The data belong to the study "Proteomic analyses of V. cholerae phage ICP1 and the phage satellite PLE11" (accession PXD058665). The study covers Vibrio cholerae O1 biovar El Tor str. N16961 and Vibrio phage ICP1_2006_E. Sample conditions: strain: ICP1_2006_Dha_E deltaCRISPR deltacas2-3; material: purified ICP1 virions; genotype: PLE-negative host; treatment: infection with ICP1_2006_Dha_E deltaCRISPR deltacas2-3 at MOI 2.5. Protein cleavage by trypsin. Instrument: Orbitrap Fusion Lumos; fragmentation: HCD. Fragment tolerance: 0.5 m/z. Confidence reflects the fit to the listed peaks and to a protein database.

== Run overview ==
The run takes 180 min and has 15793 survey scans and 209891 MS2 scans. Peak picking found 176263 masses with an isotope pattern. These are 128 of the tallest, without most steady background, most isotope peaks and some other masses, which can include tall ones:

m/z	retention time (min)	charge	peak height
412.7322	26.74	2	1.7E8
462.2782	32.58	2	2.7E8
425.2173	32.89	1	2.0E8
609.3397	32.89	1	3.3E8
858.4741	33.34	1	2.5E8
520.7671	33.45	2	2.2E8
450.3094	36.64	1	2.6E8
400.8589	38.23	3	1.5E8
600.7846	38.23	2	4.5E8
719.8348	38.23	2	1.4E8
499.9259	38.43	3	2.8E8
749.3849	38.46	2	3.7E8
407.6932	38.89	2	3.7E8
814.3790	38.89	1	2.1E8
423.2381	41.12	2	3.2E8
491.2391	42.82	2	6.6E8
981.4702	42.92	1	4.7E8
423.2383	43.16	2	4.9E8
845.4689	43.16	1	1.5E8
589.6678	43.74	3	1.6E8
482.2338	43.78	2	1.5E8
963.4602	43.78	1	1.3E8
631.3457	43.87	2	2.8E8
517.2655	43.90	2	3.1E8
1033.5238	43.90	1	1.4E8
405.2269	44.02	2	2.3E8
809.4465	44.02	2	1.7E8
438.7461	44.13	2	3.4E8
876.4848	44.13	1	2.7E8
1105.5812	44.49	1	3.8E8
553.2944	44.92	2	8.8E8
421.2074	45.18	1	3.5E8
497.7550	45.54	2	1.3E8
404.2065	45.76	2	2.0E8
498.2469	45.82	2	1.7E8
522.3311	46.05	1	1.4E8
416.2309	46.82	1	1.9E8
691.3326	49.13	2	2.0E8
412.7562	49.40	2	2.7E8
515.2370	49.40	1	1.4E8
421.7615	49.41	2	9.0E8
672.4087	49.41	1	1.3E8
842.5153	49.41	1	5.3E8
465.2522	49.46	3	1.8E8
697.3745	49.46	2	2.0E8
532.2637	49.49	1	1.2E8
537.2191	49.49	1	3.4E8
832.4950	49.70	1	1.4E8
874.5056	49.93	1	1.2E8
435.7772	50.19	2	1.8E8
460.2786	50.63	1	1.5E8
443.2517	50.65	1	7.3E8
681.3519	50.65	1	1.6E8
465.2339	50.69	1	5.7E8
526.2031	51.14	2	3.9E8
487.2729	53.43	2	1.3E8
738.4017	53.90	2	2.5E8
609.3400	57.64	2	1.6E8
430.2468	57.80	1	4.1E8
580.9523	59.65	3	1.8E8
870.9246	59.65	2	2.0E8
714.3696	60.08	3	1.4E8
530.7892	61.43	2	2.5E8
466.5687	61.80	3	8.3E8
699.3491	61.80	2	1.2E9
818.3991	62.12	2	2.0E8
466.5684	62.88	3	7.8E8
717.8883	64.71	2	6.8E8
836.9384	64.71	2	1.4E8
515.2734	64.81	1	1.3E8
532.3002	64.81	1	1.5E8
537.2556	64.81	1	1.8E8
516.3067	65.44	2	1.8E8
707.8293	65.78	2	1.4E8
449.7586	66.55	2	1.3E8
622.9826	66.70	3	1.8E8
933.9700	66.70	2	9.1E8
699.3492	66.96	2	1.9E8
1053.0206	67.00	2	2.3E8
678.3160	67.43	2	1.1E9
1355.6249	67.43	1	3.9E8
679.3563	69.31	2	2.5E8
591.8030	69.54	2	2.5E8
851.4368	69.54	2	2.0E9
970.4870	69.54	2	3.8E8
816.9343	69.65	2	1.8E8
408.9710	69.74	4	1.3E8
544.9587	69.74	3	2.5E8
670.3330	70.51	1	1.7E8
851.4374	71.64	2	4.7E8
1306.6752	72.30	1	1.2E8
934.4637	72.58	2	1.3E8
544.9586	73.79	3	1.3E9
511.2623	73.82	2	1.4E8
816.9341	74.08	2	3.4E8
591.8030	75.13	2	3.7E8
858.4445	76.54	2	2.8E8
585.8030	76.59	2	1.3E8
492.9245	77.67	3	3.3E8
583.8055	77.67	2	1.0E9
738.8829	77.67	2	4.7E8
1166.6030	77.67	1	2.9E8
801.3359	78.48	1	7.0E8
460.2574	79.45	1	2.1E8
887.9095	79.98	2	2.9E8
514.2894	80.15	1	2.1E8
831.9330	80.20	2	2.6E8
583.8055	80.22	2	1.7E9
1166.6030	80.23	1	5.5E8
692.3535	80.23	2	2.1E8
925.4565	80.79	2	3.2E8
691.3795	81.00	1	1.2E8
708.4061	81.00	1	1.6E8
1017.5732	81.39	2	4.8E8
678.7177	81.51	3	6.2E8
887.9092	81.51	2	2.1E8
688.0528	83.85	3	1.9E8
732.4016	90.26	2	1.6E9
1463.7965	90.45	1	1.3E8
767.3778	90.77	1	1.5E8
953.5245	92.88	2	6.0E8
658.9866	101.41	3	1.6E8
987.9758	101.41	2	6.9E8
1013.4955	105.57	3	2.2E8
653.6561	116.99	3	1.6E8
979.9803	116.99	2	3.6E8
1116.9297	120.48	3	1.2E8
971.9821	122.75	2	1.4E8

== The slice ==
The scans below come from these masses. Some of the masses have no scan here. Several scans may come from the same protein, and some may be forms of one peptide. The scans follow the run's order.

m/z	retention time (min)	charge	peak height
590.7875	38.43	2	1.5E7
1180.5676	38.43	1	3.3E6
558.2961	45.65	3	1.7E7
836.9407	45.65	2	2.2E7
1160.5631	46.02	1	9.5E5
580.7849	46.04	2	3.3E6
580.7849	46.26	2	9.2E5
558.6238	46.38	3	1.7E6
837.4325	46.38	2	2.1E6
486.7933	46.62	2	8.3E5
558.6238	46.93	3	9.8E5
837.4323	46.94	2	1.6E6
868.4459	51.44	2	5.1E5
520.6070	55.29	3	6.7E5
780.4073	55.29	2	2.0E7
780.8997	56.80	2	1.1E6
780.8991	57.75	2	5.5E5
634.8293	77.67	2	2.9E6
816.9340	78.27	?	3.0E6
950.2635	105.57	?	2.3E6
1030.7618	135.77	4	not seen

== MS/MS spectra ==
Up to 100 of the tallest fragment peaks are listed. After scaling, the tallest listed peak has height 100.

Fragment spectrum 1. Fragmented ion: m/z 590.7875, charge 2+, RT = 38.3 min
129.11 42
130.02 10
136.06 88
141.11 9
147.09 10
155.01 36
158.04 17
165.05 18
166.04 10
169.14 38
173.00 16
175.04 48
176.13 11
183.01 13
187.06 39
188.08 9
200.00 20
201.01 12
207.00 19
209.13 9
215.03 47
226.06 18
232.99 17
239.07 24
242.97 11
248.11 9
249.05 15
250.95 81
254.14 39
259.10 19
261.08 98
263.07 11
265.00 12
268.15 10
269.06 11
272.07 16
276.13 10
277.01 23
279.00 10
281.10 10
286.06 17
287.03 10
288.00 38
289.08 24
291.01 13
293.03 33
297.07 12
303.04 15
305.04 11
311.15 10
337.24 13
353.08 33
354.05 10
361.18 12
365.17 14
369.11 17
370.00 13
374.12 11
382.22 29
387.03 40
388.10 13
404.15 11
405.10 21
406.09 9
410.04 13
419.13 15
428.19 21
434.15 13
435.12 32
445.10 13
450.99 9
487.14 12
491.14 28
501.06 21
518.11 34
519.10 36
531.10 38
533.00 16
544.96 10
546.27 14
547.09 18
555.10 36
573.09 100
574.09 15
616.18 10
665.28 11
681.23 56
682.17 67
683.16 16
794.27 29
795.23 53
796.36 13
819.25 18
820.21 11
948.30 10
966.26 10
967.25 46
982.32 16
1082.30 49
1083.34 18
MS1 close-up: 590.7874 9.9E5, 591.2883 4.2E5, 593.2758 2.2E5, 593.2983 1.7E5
Fragment ions: 175.04 (y1); 276.13 (y2); 404.15 (y3); 518.11 (y4); 681.23 (y5); 794.27 (y6); 966.26 (y8); 215.03 (b2); 272.07 (b3); 387.03 (b4); 158.04 (y1-17); 259.10 (y2-17); 369.11 (b4-18); 187.06 (a2); 136.06 (imm. Y); 388.10 (b4 isotope)
Candidate sequences:
- VDGDIYNQTR (confident, 99%)
From: Uncharacterized protein ORF77 (ORF77, F1D199, Vibrio phage ICP1)

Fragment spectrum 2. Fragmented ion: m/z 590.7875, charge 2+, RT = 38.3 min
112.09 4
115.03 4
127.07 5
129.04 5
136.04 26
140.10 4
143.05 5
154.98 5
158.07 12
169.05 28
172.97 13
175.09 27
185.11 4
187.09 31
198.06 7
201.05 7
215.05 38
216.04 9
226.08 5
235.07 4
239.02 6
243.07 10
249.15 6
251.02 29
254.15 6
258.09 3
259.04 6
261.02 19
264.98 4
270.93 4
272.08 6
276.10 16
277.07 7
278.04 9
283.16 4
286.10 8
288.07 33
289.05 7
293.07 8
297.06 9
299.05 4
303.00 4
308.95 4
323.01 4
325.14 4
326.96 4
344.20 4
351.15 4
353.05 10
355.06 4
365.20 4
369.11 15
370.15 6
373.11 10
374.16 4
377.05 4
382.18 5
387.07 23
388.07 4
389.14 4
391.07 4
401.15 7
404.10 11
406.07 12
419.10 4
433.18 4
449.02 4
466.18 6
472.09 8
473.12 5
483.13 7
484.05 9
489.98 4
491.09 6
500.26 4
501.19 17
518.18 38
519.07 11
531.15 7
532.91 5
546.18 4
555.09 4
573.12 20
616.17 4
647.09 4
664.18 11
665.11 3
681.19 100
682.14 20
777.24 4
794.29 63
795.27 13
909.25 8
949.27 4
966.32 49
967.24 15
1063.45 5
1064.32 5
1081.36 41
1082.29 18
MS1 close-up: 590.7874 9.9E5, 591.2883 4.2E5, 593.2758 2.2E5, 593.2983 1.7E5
The same precursor as scan 1 and at about the same time. Recurring here: that scan's b4, y1, y2, y3, y4, y5, y6 and y8.
Fragment ions: 175.09 (y1); 276.10 (y2); 404.10 (y3); 518.18 (y4); 681.19 (y5); 794.29 (y6); 909.25 (y7); 966.32 (y8); 1081.36 (y9); 215.05 (b2); 272.08 (b3); 387.07 (b4); 777.24 (b7); 158.07 (y1-17); 258.09 (y2-18); 259.04 (y2-17); 501.19 (y4-17); 664.18 (y5-17); 1063.45 (y9-18); 369.11 (b4-18); 187.09 (a2); 136.04 (imm. Y); 388.07 (b4 isotope); 519.07 (y4 isotope); 665.11 (y5-17 isotope); 682.14 (y5 isotope); 795.27 (y6 isotope); 967.24 (y8 isotope); 1082.29 (y9 isotope)
Candidate sequences:
- VDGDIYNQTR (confident, 99%)
From: Uncharacterized protein ORF77 (ORF77, F1D199, Vibrio phage ICP1)

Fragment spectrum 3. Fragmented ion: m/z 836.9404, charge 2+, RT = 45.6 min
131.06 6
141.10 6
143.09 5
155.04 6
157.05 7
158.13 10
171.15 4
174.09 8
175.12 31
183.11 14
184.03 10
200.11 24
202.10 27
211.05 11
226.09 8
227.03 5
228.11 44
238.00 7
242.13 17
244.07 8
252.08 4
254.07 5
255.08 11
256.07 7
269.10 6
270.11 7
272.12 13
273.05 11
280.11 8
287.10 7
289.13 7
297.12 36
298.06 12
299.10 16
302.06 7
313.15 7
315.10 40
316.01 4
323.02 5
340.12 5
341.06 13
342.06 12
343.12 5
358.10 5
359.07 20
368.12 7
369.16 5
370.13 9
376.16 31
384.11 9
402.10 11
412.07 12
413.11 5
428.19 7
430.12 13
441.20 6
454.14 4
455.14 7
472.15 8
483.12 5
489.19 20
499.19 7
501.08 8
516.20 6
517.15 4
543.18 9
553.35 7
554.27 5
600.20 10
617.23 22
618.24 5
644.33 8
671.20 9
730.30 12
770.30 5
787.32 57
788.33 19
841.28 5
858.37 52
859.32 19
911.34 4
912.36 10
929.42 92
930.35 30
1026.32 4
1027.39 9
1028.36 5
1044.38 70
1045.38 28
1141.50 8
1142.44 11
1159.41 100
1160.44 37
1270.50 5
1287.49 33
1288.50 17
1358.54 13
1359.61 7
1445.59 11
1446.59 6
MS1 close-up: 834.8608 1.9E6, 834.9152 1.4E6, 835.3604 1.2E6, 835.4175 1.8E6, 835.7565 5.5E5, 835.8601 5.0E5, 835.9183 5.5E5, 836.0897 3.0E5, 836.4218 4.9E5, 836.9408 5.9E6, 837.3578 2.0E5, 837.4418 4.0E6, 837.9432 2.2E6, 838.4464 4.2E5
Fragment ions: 175.12 (y1); 289.13 (y2); 376.16 (y3); 489.19 (y4); 617.23 (y5); 730.30 (y6); 787.32 (y7); 858.37 (y8); 430.12 (y8(2+)); 929.42 (y9); 1044.38 (y10); 1159.41 (y11); 1287.49 (y12); 644.33 (y12(2+)); 1358.54 (y13); 1445.59 (y14); 228.11 (b2); 315.10 (b3); 157.05 (y1-18); 272.12 (y2-17); 359.07 (y3-17); 600.20 (y5-17); 770.30 (y7-17); 841.28 (y8-17); 911.34 (y9-18); 912.36 (y9-17); 1027.39 (y10-17); 1141.50 (y11-18); 1142.44 (y11-17); 1270.50 (y12-17); 211.05 (b2-17); 297.12 (b3-18); 368.12 (b4-18); 200.11 (a2); 287.10 (a3); 472.15 (y4-17 or b10(2+)); 618.24 (y5 isotope); 788.33 (y7 isotope); 859.32 (y8 isotope); 930.35 (y9 isotope); 1028.36 (y10-17 isotope); 1045.38 (y10 isotope); 1160.44 (y11 isotope); 1288.50 (y12 isotope); 1359.61 (y13 isotope); 1446.59 (y14 isotope)
Candidate sequences:
- INSAKDDAAGLQISNR (confident, 99%)
From: Flagellin D (flaD, P0C6C6, Vibrio cholerae) (or a close relative)

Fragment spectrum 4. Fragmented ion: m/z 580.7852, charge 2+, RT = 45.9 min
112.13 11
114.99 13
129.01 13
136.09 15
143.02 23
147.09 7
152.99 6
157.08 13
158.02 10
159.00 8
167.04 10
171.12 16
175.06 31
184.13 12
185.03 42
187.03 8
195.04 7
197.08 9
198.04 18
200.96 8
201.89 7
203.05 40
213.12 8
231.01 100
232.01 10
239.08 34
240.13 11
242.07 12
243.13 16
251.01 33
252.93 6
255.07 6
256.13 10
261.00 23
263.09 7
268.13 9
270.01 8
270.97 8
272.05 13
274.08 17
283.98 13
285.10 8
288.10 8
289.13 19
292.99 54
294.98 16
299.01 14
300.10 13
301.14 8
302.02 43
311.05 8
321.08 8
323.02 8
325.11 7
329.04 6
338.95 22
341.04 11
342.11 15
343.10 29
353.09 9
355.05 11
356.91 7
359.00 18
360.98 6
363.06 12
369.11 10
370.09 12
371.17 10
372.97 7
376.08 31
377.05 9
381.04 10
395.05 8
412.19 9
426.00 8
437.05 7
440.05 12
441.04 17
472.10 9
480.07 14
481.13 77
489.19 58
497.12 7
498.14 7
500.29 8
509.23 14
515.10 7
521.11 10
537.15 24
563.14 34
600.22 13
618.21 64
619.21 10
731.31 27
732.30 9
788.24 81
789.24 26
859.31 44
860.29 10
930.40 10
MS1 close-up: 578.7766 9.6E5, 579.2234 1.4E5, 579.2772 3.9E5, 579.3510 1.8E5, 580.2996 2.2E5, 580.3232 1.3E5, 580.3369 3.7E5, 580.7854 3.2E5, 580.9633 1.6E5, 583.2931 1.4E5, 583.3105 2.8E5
Compared with scan 3, the neutral mass is about 512.31 Da lighter. The peaks in common include that scan's y1, y2, y3 and y4.
Fragment ions: 175.06 (y1); 289.13 (y2); 376.08 (y3); 489.19 (y4); 618.21 (y5); 731.31 (y6); 788.24 (y7); 859.31 (y8); 930.40 (y9); 231.01 (b2); 302.02 (b3); 372.97 (b4); 272.05 (y2-17); 600.22 (y5-18); 283.98 (b3-18); 355.05 (b4-18); 203.05 (a2); 274.08 (a3); 377.05 (y3 isotope); 619.21 (y5 isotope); 732.30 (y6 isotope); 789.24 (y7 isotope); 860.29 (y8 isotope)
Candidate sequences:
- DDAAGLQ[Deamidated]ISNR (confident, 99%)
From: Flagellin D (flaD, P0C6C6, Vibrio cholerae) (or a close relative)

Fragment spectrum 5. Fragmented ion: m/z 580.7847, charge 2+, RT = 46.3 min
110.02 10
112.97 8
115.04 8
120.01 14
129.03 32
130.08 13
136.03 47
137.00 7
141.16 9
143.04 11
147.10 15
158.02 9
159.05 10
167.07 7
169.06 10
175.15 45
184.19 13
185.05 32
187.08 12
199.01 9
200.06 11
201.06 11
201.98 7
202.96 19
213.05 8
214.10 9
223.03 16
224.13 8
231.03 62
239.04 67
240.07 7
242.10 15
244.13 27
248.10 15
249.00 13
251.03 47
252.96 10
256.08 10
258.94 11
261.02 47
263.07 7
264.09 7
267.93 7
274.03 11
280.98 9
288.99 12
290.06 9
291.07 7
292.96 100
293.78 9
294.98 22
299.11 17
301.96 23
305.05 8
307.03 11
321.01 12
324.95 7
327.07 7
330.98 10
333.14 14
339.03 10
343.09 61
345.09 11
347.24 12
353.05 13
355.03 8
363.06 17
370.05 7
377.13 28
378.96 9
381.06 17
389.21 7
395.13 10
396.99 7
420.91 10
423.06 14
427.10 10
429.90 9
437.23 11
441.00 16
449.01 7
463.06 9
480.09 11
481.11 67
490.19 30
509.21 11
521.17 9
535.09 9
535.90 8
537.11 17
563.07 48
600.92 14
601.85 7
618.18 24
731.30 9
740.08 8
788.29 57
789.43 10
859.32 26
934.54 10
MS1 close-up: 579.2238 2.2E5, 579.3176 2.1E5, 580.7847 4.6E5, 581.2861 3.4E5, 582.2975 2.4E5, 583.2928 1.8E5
The same precursor as scan 4 and at about the same time. A modification may sit on another residue here, which would move the fragments between the two sites. The peaks in common include that scan's b2, b3, y1, y5, y6, y7 and y8.
Fragment ions: 175.15 (y1); 290.06 (y2); 377.13 (y3); 490.19 (y4); 618.18 (y5); 731.30 (y6); 788.29 (y7); 859.32 (y8); 231.03 (b2); 301.96 (b3); 158.02 (y1-17); 213.05 (b2-18); 355.03 (b4-18); 202.96 (a2); 274.03 (a3); 345.09 (a4); 789.43 (y7 isotope)
Candidate sequences:
- DDAAGLQISN[Deamidated]R (confident, 98%)
From: Flagellin D (flaD, P0C6C6, Vibrio cholerae) (or a close relative)

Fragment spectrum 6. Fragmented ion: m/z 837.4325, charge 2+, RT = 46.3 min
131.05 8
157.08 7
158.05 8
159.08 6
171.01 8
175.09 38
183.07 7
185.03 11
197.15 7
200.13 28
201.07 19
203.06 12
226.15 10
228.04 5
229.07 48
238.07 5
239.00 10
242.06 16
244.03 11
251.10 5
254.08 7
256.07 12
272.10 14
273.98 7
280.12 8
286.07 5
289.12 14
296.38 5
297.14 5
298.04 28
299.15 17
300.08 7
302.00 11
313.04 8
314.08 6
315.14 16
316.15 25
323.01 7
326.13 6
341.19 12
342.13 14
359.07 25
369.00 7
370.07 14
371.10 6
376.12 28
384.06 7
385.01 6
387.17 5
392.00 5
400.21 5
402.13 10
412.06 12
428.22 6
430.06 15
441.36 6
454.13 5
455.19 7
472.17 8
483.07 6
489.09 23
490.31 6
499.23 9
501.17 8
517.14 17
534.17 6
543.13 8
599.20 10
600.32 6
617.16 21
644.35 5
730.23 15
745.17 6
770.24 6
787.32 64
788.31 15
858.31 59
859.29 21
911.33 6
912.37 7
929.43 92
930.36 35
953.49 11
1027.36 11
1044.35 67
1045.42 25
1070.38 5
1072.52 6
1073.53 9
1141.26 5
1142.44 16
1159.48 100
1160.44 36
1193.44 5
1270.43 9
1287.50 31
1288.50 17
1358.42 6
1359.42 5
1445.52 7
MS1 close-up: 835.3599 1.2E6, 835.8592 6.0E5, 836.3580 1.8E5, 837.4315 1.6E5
Compared with scan 3, this peptide measures about 0.98 Da heavier. Shared peaks include that scan's y7, y8, y9, y10, y11, y12, y12(2+) and y14.
Fragment ions: 175.09 (y1); 289.12 (y2); 376.12 (y3); 489.09 (y4); 617.16 (y5); 730.23 (y6); 787.32 (y7); 858.31 (y8); 929.43 (y9); 1044.35 (y10); 1159.48 (y11); 1287.50 (y12); 644.35 (y12(2+)); 1445.52 (y14); 229.07 (b2); 316.15 (b3); 387.17 (b4); 745.17 (b7); 157.08 (y1-18); 158.05 (y1-17); 272.10 (y2-17); 472.17 (y4-17); 599.20 (y5-18); 770.24 (y7-17); 911.33 (y9-18); 912.37 (y9-17); 1027.36 (y10-17); 1142.44 (y11-17); 298.04 (b3-18); 369.00 (b4-18); 370.07 (b4-17); 359.07 (a4 or y3-17); 788.31 (y7 isotope); 859.29 (y8 isotope); 930.36 (y9 isotope); 1045.42 (y10 isotope); 1160.44 (y11 isotope); 1288.50 (y12 isotope)
Candidate sequences:
- IN[Deamidated]SAKDDAAGLQISNR (probable, 95%)
From: Flagellin D (flaD, P0C6C6, Vibrio cholerae) (or a close relative)

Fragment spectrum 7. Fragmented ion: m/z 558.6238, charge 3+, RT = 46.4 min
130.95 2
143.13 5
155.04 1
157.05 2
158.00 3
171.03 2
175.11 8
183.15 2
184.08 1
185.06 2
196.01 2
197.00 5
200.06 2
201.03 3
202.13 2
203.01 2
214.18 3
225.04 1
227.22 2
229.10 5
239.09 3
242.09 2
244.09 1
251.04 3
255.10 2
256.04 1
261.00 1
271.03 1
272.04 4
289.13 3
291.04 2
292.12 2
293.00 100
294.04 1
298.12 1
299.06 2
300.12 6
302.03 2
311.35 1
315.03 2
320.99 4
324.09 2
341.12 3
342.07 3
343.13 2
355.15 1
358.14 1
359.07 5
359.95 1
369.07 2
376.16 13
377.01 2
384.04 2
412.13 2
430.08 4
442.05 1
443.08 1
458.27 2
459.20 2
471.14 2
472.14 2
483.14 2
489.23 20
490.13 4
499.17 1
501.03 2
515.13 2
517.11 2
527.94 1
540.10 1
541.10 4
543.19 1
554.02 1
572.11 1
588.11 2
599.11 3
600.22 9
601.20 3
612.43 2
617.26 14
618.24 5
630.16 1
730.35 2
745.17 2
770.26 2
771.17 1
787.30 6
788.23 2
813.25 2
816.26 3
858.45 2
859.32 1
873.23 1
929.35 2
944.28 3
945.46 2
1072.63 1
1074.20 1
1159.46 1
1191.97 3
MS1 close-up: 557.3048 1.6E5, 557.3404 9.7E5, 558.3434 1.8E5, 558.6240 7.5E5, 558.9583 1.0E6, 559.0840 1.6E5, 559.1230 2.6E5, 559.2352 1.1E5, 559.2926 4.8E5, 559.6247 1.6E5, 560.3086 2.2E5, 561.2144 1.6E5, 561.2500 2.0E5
The same neutral mass as scan 6, in a different charge state and at about the same time. The peaks in common include scan 6's y1, y2, y3, y4, y5, y6, y7 and y9.
Fragment ions: 175.11 (y1); 289.13 (y2); 376.16 (y3); 489.23 (y4); 617.26 (y5); 730.35 (y6); 787.30 (y7); 929.35 (y9); 229.10 (b2); 816.26 (b8); 944.28 (b10); 157.05 (y1-18); 158.00 (y1-17); 272.04 (y2-17); 600.22 (y5-17); 201.03 (a2); 377.01 (y3 isotope); 490.13 (y4 isotope); 601.20 (y5-17 isotope); 618.24 (y5 isotope); 788.23 (y7 isotope); 945.46 (b10 isotope)
Candidate sequences:
- IN[Deamidated]SAKDDAAGLQISNR (confident, 98%)
From: Flagellin D (flaD, P0C6C6, Vibrio cholerae) (or a close relative)

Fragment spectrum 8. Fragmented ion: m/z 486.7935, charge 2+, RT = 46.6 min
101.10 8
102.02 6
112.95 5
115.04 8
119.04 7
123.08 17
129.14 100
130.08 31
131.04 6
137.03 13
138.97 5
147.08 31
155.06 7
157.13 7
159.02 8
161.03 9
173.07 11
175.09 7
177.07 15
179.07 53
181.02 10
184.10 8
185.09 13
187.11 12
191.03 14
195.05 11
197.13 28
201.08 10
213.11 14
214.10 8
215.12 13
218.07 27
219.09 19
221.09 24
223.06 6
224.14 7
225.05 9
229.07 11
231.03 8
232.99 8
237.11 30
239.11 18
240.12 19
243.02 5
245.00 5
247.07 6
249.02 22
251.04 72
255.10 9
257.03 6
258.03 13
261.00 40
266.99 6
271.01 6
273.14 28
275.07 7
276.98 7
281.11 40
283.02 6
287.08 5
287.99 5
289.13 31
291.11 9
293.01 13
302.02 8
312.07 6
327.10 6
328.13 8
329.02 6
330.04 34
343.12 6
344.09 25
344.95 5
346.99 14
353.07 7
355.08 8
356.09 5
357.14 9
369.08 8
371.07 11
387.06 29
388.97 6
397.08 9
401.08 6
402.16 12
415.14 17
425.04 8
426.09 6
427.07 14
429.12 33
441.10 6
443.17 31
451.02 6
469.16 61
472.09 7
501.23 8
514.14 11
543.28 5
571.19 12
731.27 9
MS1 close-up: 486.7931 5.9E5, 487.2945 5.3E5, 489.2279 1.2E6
Fragment ions: 147.08 (y1); 218.07 (y2); 289.13 (y3); 402.16 (y4); 501.23 (y5); 251.04 (y5(2+)); 731.27 (y7); 357.14 (b3); 472.09 (b4); 571.19 (b5); 129.14 (y1-18); 224.14 (b2-18); 225.05 (b2-17); 101.10 (a1)
Candidate sequences:
- KIDDVLAAK (confident, 99%)
From: Ribosome-recycling factor (frr, Q9KPV5, Vibrio cholerae)

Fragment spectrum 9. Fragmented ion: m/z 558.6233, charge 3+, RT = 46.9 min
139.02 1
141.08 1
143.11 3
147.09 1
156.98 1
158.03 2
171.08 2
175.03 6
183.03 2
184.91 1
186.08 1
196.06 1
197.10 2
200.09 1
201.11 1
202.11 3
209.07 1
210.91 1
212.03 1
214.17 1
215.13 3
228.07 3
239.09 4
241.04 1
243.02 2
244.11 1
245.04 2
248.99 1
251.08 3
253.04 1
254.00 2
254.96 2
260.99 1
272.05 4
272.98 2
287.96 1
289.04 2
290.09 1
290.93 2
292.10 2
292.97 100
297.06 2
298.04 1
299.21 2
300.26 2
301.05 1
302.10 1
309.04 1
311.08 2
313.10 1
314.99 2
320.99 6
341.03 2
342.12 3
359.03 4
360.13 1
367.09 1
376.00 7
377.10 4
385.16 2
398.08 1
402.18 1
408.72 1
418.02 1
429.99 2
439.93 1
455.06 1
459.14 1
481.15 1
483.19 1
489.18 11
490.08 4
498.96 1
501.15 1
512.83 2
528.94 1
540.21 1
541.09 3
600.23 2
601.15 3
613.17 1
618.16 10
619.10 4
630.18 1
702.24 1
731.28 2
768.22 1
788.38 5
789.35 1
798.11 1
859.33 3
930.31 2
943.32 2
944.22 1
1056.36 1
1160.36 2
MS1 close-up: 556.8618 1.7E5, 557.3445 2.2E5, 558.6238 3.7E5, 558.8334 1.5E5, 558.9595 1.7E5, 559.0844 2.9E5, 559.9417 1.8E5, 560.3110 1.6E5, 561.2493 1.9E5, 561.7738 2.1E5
The same precursor as scan 7. A modification may sit on another residue here, which would move the fragments between the two sites. The peaks in common include scan 7's y1, y2, y3 and y4.
Fragment ions: 175.03 (y1); 289.04 (y2); 376.00 (y3); 489.18 (y4); 245.04 (y4(2+)); 618.16 (y5); 788.38 (y7); 859.33 (y8); 930.31 (y9); 228.07 (b2); 943.32 (b10); 272.05 (y2-17); 359.03 (y3-17); 600.23 (y5-18); 360.13 (y3-17 isotope); 490.08 (y4 isotope); 619.10 (y5 isotope); 789.35 (y7 isotope); 944.22 (b10 isotope)
Candidate sequences:
- INSAKDDAAGLQ[Deamidated]ISNR (probable, 85%)
- INSAKDDAAGLQISN[Deamidated]R (unlikely, 15%)
The fragments leave the site open.
From: Flagellin D (flaD, P0C6C6, Vibrio cholerae) (or a close relative)

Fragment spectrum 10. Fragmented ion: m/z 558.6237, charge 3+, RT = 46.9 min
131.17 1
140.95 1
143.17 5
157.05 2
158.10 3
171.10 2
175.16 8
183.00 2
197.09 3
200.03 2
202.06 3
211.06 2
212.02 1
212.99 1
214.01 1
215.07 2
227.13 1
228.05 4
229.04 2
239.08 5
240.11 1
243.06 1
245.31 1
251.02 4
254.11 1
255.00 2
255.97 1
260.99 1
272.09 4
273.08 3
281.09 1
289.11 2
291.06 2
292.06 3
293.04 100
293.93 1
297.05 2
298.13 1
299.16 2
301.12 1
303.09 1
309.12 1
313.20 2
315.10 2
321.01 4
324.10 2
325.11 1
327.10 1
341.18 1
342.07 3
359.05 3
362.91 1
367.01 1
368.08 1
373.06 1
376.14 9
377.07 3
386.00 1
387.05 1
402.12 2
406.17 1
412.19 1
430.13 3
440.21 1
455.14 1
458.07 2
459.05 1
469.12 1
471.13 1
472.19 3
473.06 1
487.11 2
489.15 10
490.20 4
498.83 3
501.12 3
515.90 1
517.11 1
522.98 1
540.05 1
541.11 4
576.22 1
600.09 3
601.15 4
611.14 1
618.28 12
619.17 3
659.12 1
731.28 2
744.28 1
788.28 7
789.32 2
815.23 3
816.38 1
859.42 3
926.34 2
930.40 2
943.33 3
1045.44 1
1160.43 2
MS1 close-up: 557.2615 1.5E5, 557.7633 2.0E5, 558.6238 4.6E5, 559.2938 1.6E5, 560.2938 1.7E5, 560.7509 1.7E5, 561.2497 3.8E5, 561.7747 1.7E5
The same precursor as scan 7. A modification may sit on another residue here, which would move the fragments between the two sites. Recurring here: scan 7's y1, y2, y3 and y4.
Fragment ions: 175.16 (y1); 289.11 (y2); 376.14 (y3); 489.15 (y4); 618.28 (y5); 788.28 (y7); 859.42 (y8); 930.40 (y9); 228.05 (b2); 815.23 (b8); 943.33 (b10); 272.09 (y2-17); 297.05 (b3-18); 200.03 (a2); 377.07 (y3 isotope); 490.20 (y4 isotope); 619.17 (y5 isotope); 789.32 (y7 isotope); 816.38 (b8 isotope)
Candidate sequences:
- INSAKDDAAGLQ[Deamidated]ISNR (probable, 90%)
- INSAKDDAAGLQISN[Deamidated]R (unlikely, 5%)
The fragments leave the site open.
From: Flagellin D (flaD, P0C6C6, Vibrio cholerae) (or a close relative)

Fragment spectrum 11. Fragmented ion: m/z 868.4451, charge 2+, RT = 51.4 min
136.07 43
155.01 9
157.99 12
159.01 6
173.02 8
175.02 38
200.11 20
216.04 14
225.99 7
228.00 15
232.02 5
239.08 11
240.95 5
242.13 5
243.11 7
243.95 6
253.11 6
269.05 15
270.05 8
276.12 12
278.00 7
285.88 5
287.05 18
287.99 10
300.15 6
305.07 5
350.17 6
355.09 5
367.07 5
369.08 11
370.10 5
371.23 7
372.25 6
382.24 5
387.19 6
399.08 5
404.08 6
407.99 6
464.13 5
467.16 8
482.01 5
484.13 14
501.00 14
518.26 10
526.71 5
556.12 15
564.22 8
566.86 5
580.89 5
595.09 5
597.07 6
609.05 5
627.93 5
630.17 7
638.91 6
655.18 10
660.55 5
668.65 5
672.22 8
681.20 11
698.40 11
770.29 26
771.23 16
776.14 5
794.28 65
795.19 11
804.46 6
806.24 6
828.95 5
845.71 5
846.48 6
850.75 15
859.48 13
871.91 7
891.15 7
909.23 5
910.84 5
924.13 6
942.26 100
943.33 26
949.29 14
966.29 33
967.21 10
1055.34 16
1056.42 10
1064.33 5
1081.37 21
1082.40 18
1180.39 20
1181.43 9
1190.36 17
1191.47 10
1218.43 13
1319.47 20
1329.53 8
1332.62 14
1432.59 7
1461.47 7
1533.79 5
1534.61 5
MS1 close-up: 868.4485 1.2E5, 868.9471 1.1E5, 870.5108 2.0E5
Against scan 1, this peptide measures about 555.32 Da heavier. Shared peaks include scan 1's y1, y2, y3, y4, y5, y6 and y8. Shifted by that mass: that scan's b2 to 770.29 (b7 here), b4 to 942.26 (b9 here).
Fragment ions: 175.02 (y1); 276.12 (y2); 404.08 (y3); 518.26 (y4); 681.20 (y5); 794.28 (y6); 909.23 (y7); 966.29 (y8); 484.13 (y8(2+)); 1081.37 (y9); 1180.39 (y10); 173.02 (b2); 287.05 (b3); 556.12 (b5); 655.18 (b6); 770.29 (b7); 942.26 (b9); 1055.34 (b10); 1218.43 (b11); 1332.62 (b12); 157.99 (y1-17); 949.29 (y8-17); 1064.33 (y9-17); 1319.47 (y11-17); 155.01 (b2-18); 269.05 (b3-18); 859.48 (parent-18(2+)); 136.07 (imm. Y); 771.23 (b7 isotope); 795.19 (y6 isotope); 943.33 (b9 isotope); 967.21 (y8 isotope); 1056.42 (b10 isotope); 1082.40 (y9 isotope); 1181.43 (y10 isotope)
Candidate sequences:
- ATNIRVDGDIYNQTR (confident, 99%)
From: Uncharacterized protein ORF77 (ORF77, F1D199, Vibrio phage ICP1)

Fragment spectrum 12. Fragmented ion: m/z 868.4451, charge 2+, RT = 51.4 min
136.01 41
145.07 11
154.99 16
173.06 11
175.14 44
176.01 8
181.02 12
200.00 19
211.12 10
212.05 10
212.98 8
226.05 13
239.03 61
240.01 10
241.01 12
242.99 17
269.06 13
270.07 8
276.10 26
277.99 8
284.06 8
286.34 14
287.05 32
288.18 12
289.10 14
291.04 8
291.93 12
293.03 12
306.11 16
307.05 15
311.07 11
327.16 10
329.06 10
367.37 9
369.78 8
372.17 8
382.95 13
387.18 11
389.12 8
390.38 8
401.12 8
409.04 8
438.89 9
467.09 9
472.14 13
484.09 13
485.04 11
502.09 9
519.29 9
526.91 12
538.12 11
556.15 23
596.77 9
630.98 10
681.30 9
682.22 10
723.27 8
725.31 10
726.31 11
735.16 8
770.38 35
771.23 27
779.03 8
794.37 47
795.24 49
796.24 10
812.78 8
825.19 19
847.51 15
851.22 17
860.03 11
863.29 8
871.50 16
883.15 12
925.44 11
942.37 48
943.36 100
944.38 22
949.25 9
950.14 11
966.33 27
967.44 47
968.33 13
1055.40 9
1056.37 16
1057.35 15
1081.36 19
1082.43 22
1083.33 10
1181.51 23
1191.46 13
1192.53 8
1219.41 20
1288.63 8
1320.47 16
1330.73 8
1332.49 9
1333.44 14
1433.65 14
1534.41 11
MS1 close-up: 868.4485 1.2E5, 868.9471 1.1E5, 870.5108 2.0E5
Same precursor as scan 11 and at about the same time. The peaks in common include scan 11's b10, b12, y1, y2, y5, y6, y8 and y9.
Fragment ions: 175.14 (y1); 276.10 (y2); 681.30 (y5); 794.37 (y6); 966.33 (y8); 1081.36 (y9); 725.31 (y12(2+)); 173.06 (b2); 287.05 (b3); 556.15 (b5); 770.38 (b7); 942.37 (b9); 1055.40 (b10); 1332.49 (b12); 154.99 (b2-18); 269.06 (b3-18); 925.44 (b9-17); 145.07 (a2); 372.17 (a4); 136.01 (imm. Y)
Candidate sequences:
- ATNIRVDGDIYNQTR (confident, 99%)
From: Uncharacterized protein ORF77 (ORF77, F1D199, Vibrio phage ICP1)

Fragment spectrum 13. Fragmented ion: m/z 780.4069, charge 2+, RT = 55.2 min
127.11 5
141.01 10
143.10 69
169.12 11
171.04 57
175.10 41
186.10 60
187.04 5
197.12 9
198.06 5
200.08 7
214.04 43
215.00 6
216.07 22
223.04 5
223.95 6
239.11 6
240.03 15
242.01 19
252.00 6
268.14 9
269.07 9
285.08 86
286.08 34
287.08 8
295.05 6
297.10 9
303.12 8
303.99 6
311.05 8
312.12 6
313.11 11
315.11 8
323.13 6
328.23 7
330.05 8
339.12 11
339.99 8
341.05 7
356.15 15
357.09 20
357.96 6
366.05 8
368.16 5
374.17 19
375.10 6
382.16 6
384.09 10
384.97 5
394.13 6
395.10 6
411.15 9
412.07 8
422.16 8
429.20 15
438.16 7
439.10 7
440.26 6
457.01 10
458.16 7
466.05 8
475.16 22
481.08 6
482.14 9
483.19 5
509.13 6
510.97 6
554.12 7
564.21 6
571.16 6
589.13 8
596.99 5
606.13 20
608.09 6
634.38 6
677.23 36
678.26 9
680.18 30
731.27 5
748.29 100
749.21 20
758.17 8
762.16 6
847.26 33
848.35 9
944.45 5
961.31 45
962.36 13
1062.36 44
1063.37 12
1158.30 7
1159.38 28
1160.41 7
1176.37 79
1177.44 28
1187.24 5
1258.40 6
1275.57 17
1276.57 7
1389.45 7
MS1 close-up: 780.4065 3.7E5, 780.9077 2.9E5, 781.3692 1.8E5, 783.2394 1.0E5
Fragment ions: 175.10 (y1); 303.12 (y2); 374.17 (y3); 475.16 (y4); 606.13 (y5); 677.23 (y6); 748.29 (y7); 847.26 (y8); 961.31 (y9); 1062.36 (y10); 1176.37 (y11); 1275.57 (y12); 171.04 (b2); 285.08 (b3); 384.09 (b4); 357.09 (y3-17); 589.13 (y5-17); 731.27 (y7-17); 944.45 (y9-17); 1159.38 (y11-17); 268.14 (b3-17); 366.05 (b4-18); 143.10 (a2); 571.16 (a6); 356.15 (a4 or y3-18); 357.96 (y3-17 isotope); 375.10 (y3 isotope); 678.26 (y6 isotope); 749.21 (y7 isotope); 848.35 (y8 isotope); 962.36 (y9 isotope); 1063.37 (y10 isotope); 1160.41 (y11-17 isotope); 1177.44 (y11 isotope); 1276.57 (y12 isotope)
Candidate sequences:
- AVNVNTNVAAMTAQR (confident, 99%)
From: Flagellin D (flaD, P0C6C6, Vibrio cholerae)

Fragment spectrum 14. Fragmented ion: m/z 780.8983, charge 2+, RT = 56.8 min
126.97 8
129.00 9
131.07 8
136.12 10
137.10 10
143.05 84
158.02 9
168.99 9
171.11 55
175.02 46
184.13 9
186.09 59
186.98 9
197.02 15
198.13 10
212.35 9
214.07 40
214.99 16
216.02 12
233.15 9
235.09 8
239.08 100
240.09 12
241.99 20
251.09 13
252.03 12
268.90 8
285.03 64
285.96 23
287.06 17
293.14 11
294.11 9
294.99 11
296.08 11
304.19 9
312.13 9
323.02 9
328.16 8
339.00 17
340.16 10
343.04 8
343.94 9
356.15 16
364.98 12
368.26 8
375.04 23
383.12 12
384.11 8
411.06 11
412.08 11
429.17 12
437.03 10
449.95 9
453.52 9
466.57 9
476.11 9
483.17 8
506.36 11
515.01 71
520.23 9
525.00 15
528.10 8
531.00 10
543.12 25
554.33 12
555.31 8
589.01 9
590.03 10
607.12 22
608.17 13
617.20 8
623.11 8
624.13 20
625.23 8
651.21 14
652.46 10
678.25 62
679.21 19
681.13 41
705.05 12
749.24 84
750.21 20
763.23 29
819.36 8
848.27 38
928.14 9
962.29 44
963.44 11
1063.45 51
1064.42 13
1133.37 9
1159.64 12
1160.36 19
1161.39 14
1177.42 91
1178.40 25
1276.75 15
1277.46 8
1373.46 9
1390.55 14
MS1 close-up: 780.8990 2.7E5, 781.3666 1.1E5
Against scan 13, the neutral mass is about 0.98 Da heavier. Recurring here: that scan's b2, b3, b4 and y1.
Fragment ions: 175.02 (y1); 304.19 (y2); 375.04 (y3); 476.11 (y4); 607.12 (y5); 678.25 (y6); 749.24 (y7); 848.27 (y8); 962.29 (y9); 1063.45 (y10); 1177.42 (y11); 1390.55 (y13); 171.11 (b2); 285.03 (b3); 384.11 (b4); 158.02 (y1-17); 143.05 (a2); 356.15 (a4); 679.21 (y6 isotope); 750.21 (y7 isotope); 963.44 (y9 isotope); 1064.42 (y10 isotope); 1178.40 (y11 isotope)
Candidate sequences:
- AVNVNTNVAAMTAQ[Deamidated]R (confident, 99%)
From: Flagellin D (flaD, P0C6C6, Vibrio cholerae)

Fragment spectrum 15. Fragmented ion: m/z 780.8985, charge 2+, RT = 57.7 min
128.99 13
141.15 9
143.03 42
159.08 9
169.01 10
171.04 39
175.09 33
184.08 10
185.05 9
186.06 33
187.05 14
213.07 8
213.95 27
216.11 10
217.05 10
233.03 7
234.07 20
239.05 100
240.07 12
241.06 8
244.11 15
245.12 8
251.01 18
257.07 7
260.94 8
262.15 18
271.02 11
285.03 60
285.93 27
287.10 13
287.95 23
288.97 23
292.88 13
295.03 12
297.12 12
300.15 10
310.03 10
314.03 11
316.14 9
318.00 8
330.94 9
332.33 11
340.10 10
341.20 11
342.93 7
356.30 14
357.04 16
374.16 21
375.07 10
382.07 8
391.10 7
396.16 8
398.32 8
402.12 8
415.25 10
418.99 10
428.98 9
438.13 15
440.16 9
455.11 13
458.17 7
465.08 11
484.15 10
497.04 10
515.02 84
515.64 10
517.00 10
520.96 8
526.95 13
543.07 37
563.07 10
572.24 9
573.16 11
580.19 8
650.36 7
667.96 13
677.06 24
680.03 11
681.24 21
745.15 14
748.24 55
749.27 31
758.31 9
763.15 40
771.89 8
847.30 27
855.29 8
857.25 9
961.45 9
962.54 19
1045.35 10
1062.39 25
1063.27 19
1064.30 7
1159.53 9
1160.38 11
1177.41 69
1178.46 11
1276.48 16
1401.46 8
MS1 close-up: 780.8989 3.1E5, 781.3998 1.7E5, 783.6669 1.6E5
The same precursor as scan 14. A modification may sit on another residue here, which would move the fragments between the two sites. The peaks in common include scan 14's b2, b3, y1, y9 and y11.
Fragment ions: 175.09 (y1); 374.16 (y3); 677.06 (y6); 748.24 (y7); 847.30 (y8); 962.54 (y9); 1177.41 (y11); 1276.48 (y12); 171.04 (b2); 285.03 (b3); 357.04 (y3-17); 458.17 (y4-17); 1045.35 (y10-18); 1160.38 (y11-17); 143.03 (a2); 257.07 (a3); 771.89 (parent-18(2+)); 749.27 (y7 isotope); 1178.46 (y11 isotope)
Candidate sequences:
- AVNVNTN[Deamidated]VAAMTAQR (possible, 60%)
- AVNVN[Deamidated]TNVAAMTAQR (unlikely, 35%)
The fragments leave the site open.
From: Flagellin D (flaD, P0C6C6, Vibrio cholerae)

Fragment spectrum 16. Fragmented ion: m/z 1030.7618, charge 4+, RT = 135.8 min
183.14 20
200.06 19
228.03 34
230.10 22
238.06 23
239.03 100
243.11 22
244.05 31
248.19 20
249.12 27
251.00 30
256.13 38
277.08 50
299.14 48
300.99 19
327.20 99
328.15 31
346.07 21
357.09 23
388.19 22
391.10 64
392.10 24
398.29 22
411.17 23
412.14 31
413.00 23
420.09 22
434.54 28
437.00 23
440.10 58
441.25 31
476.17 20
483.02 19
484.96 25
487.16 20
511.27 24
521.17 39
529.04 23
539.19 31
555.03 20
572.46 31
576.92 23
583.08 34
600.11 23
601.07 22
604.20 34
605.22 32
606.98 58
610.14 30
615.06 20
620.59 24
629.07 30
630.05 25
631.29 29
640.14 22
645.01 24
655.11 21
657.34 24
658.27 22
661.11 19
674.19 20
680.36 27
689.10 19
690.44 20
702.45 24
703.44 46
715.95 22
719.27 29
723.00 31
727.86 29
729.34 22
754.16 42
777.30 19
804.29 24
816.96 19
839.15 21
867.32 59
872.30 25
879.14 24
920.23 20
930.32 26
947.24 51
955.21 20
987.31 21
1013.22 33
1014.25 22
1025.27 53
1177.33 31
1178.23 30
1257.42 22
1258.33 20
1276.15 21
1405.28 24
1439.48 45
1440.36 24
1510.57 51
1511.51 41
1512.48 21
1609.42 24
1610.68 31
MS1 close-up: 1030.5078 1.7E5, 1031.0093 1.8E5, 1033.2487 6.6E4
Fragment ions: 476.17 (y4); 604.20 (y5); 719.27 (y6); 947.24 (y9); 1177.33 (y11); 1439.48 (y13); 1510.57 (y14); 1025.27 (y20(2+)); 640.14 (b5); 754.16 (b6); 867.32 (b7); 572.46 (b9(2+)); 1257.42 (b10); 629.07 (b10(2+)); 872.30 (y8-18); 930.32 (y9-17); 1405.28 (b24-18(2+)); 1258.33 (b10 isotope); 1440.36 (y13 isotope); 1511.51 (y14 isotope)
Candidate sequences:
- LM[Oxidation]HNQNIFENFYYLNIPTGALVAFDTEGNGDKEVTK as its M+1 isotope (probable, 90%)
From: Uncharacterized protein ORF77 (ORF77, F1D199, Vibrio phage ICP1)

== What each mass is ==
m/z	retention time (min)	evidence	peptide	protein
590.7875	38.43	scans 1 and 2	VDGDIYNQTR	ORF77
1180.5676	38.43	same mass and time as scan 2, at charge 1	VDGDIYNQTR	ORF77
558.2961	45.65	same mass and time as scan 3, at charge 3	INSAKDDAAGLQISNR	flaD (or a close relative)
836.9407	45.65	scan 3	INSAKDDAAGLQISNR	flaD (or a close relative)
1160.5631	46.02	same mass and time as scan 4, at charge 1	DDAAGLQ[Deamidated]ISNR	flaD (or a close relative)
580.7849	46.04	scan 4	DDAAGLQ[Deamidated]ISNR	flaD (or a close relative)
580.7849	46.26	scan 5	DDAAGLQISN[Deamidated]R	flaD (or a close relative)
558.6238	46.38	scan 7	IN[Deamidated]SAKDDAAGLQISNR	flaD (or a close relative)
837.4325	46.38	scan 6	IN[Deamidated]SAKDDAAGLQISNR	flaD (or a close relative)
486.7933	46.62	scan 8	KIDDVLAAK	frr
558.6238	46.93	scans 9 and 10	INSAKDDAAGLQ[Deamidated]ISNR (site uncertain)	flaD (or a close relative)
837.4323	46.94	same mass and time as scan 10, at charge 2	INSAKDDAAGLQ[Deamidated]ISNR (site uncertain)	flaD (or a close relative)
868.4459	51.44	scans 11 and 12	ATNIRVDGDIYNQTR	ORF77
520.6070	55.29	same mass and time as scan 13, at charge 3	AVNVNTNVAAMTAQR	flaD
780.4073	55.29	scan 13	AVNVNTNVAAMTAQR	flaD
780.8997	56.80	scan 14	AVNVNTNVAAMTAQ[Deamidated]R	flaD
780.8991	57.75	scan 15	AVNVNTN[Deamidated]VAAMTAQR (site uncertain)	flaD
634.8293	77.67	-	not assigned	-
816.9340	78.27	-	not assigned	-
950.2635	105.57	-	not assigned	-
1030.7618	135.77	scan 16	LM[Oxidation]HNQNIFENFYYLNIPTGALVAFDTEGNGDKEVTK as its M+1 isotope	ORF77

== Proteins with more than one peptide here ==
- Scans 1, 2, 11, 12 and 16: 3 peptides of Uncharacterized protein ORF77 (ORF77, F1D199, Vibrio phage ICP1). These scans cover residues 2-16 and 72-107 of its 137 residues.
- Scans 3, 4, 5, 6, 7, 9, 10, 13, 14 and 15: 3 peptides of Flagellin D (flaD, P0C6C6, Vibrio cholerae). These scans cover residues 2-16 and 38-53 of its 377 residues. 2 of the peptides could also come from a close relative.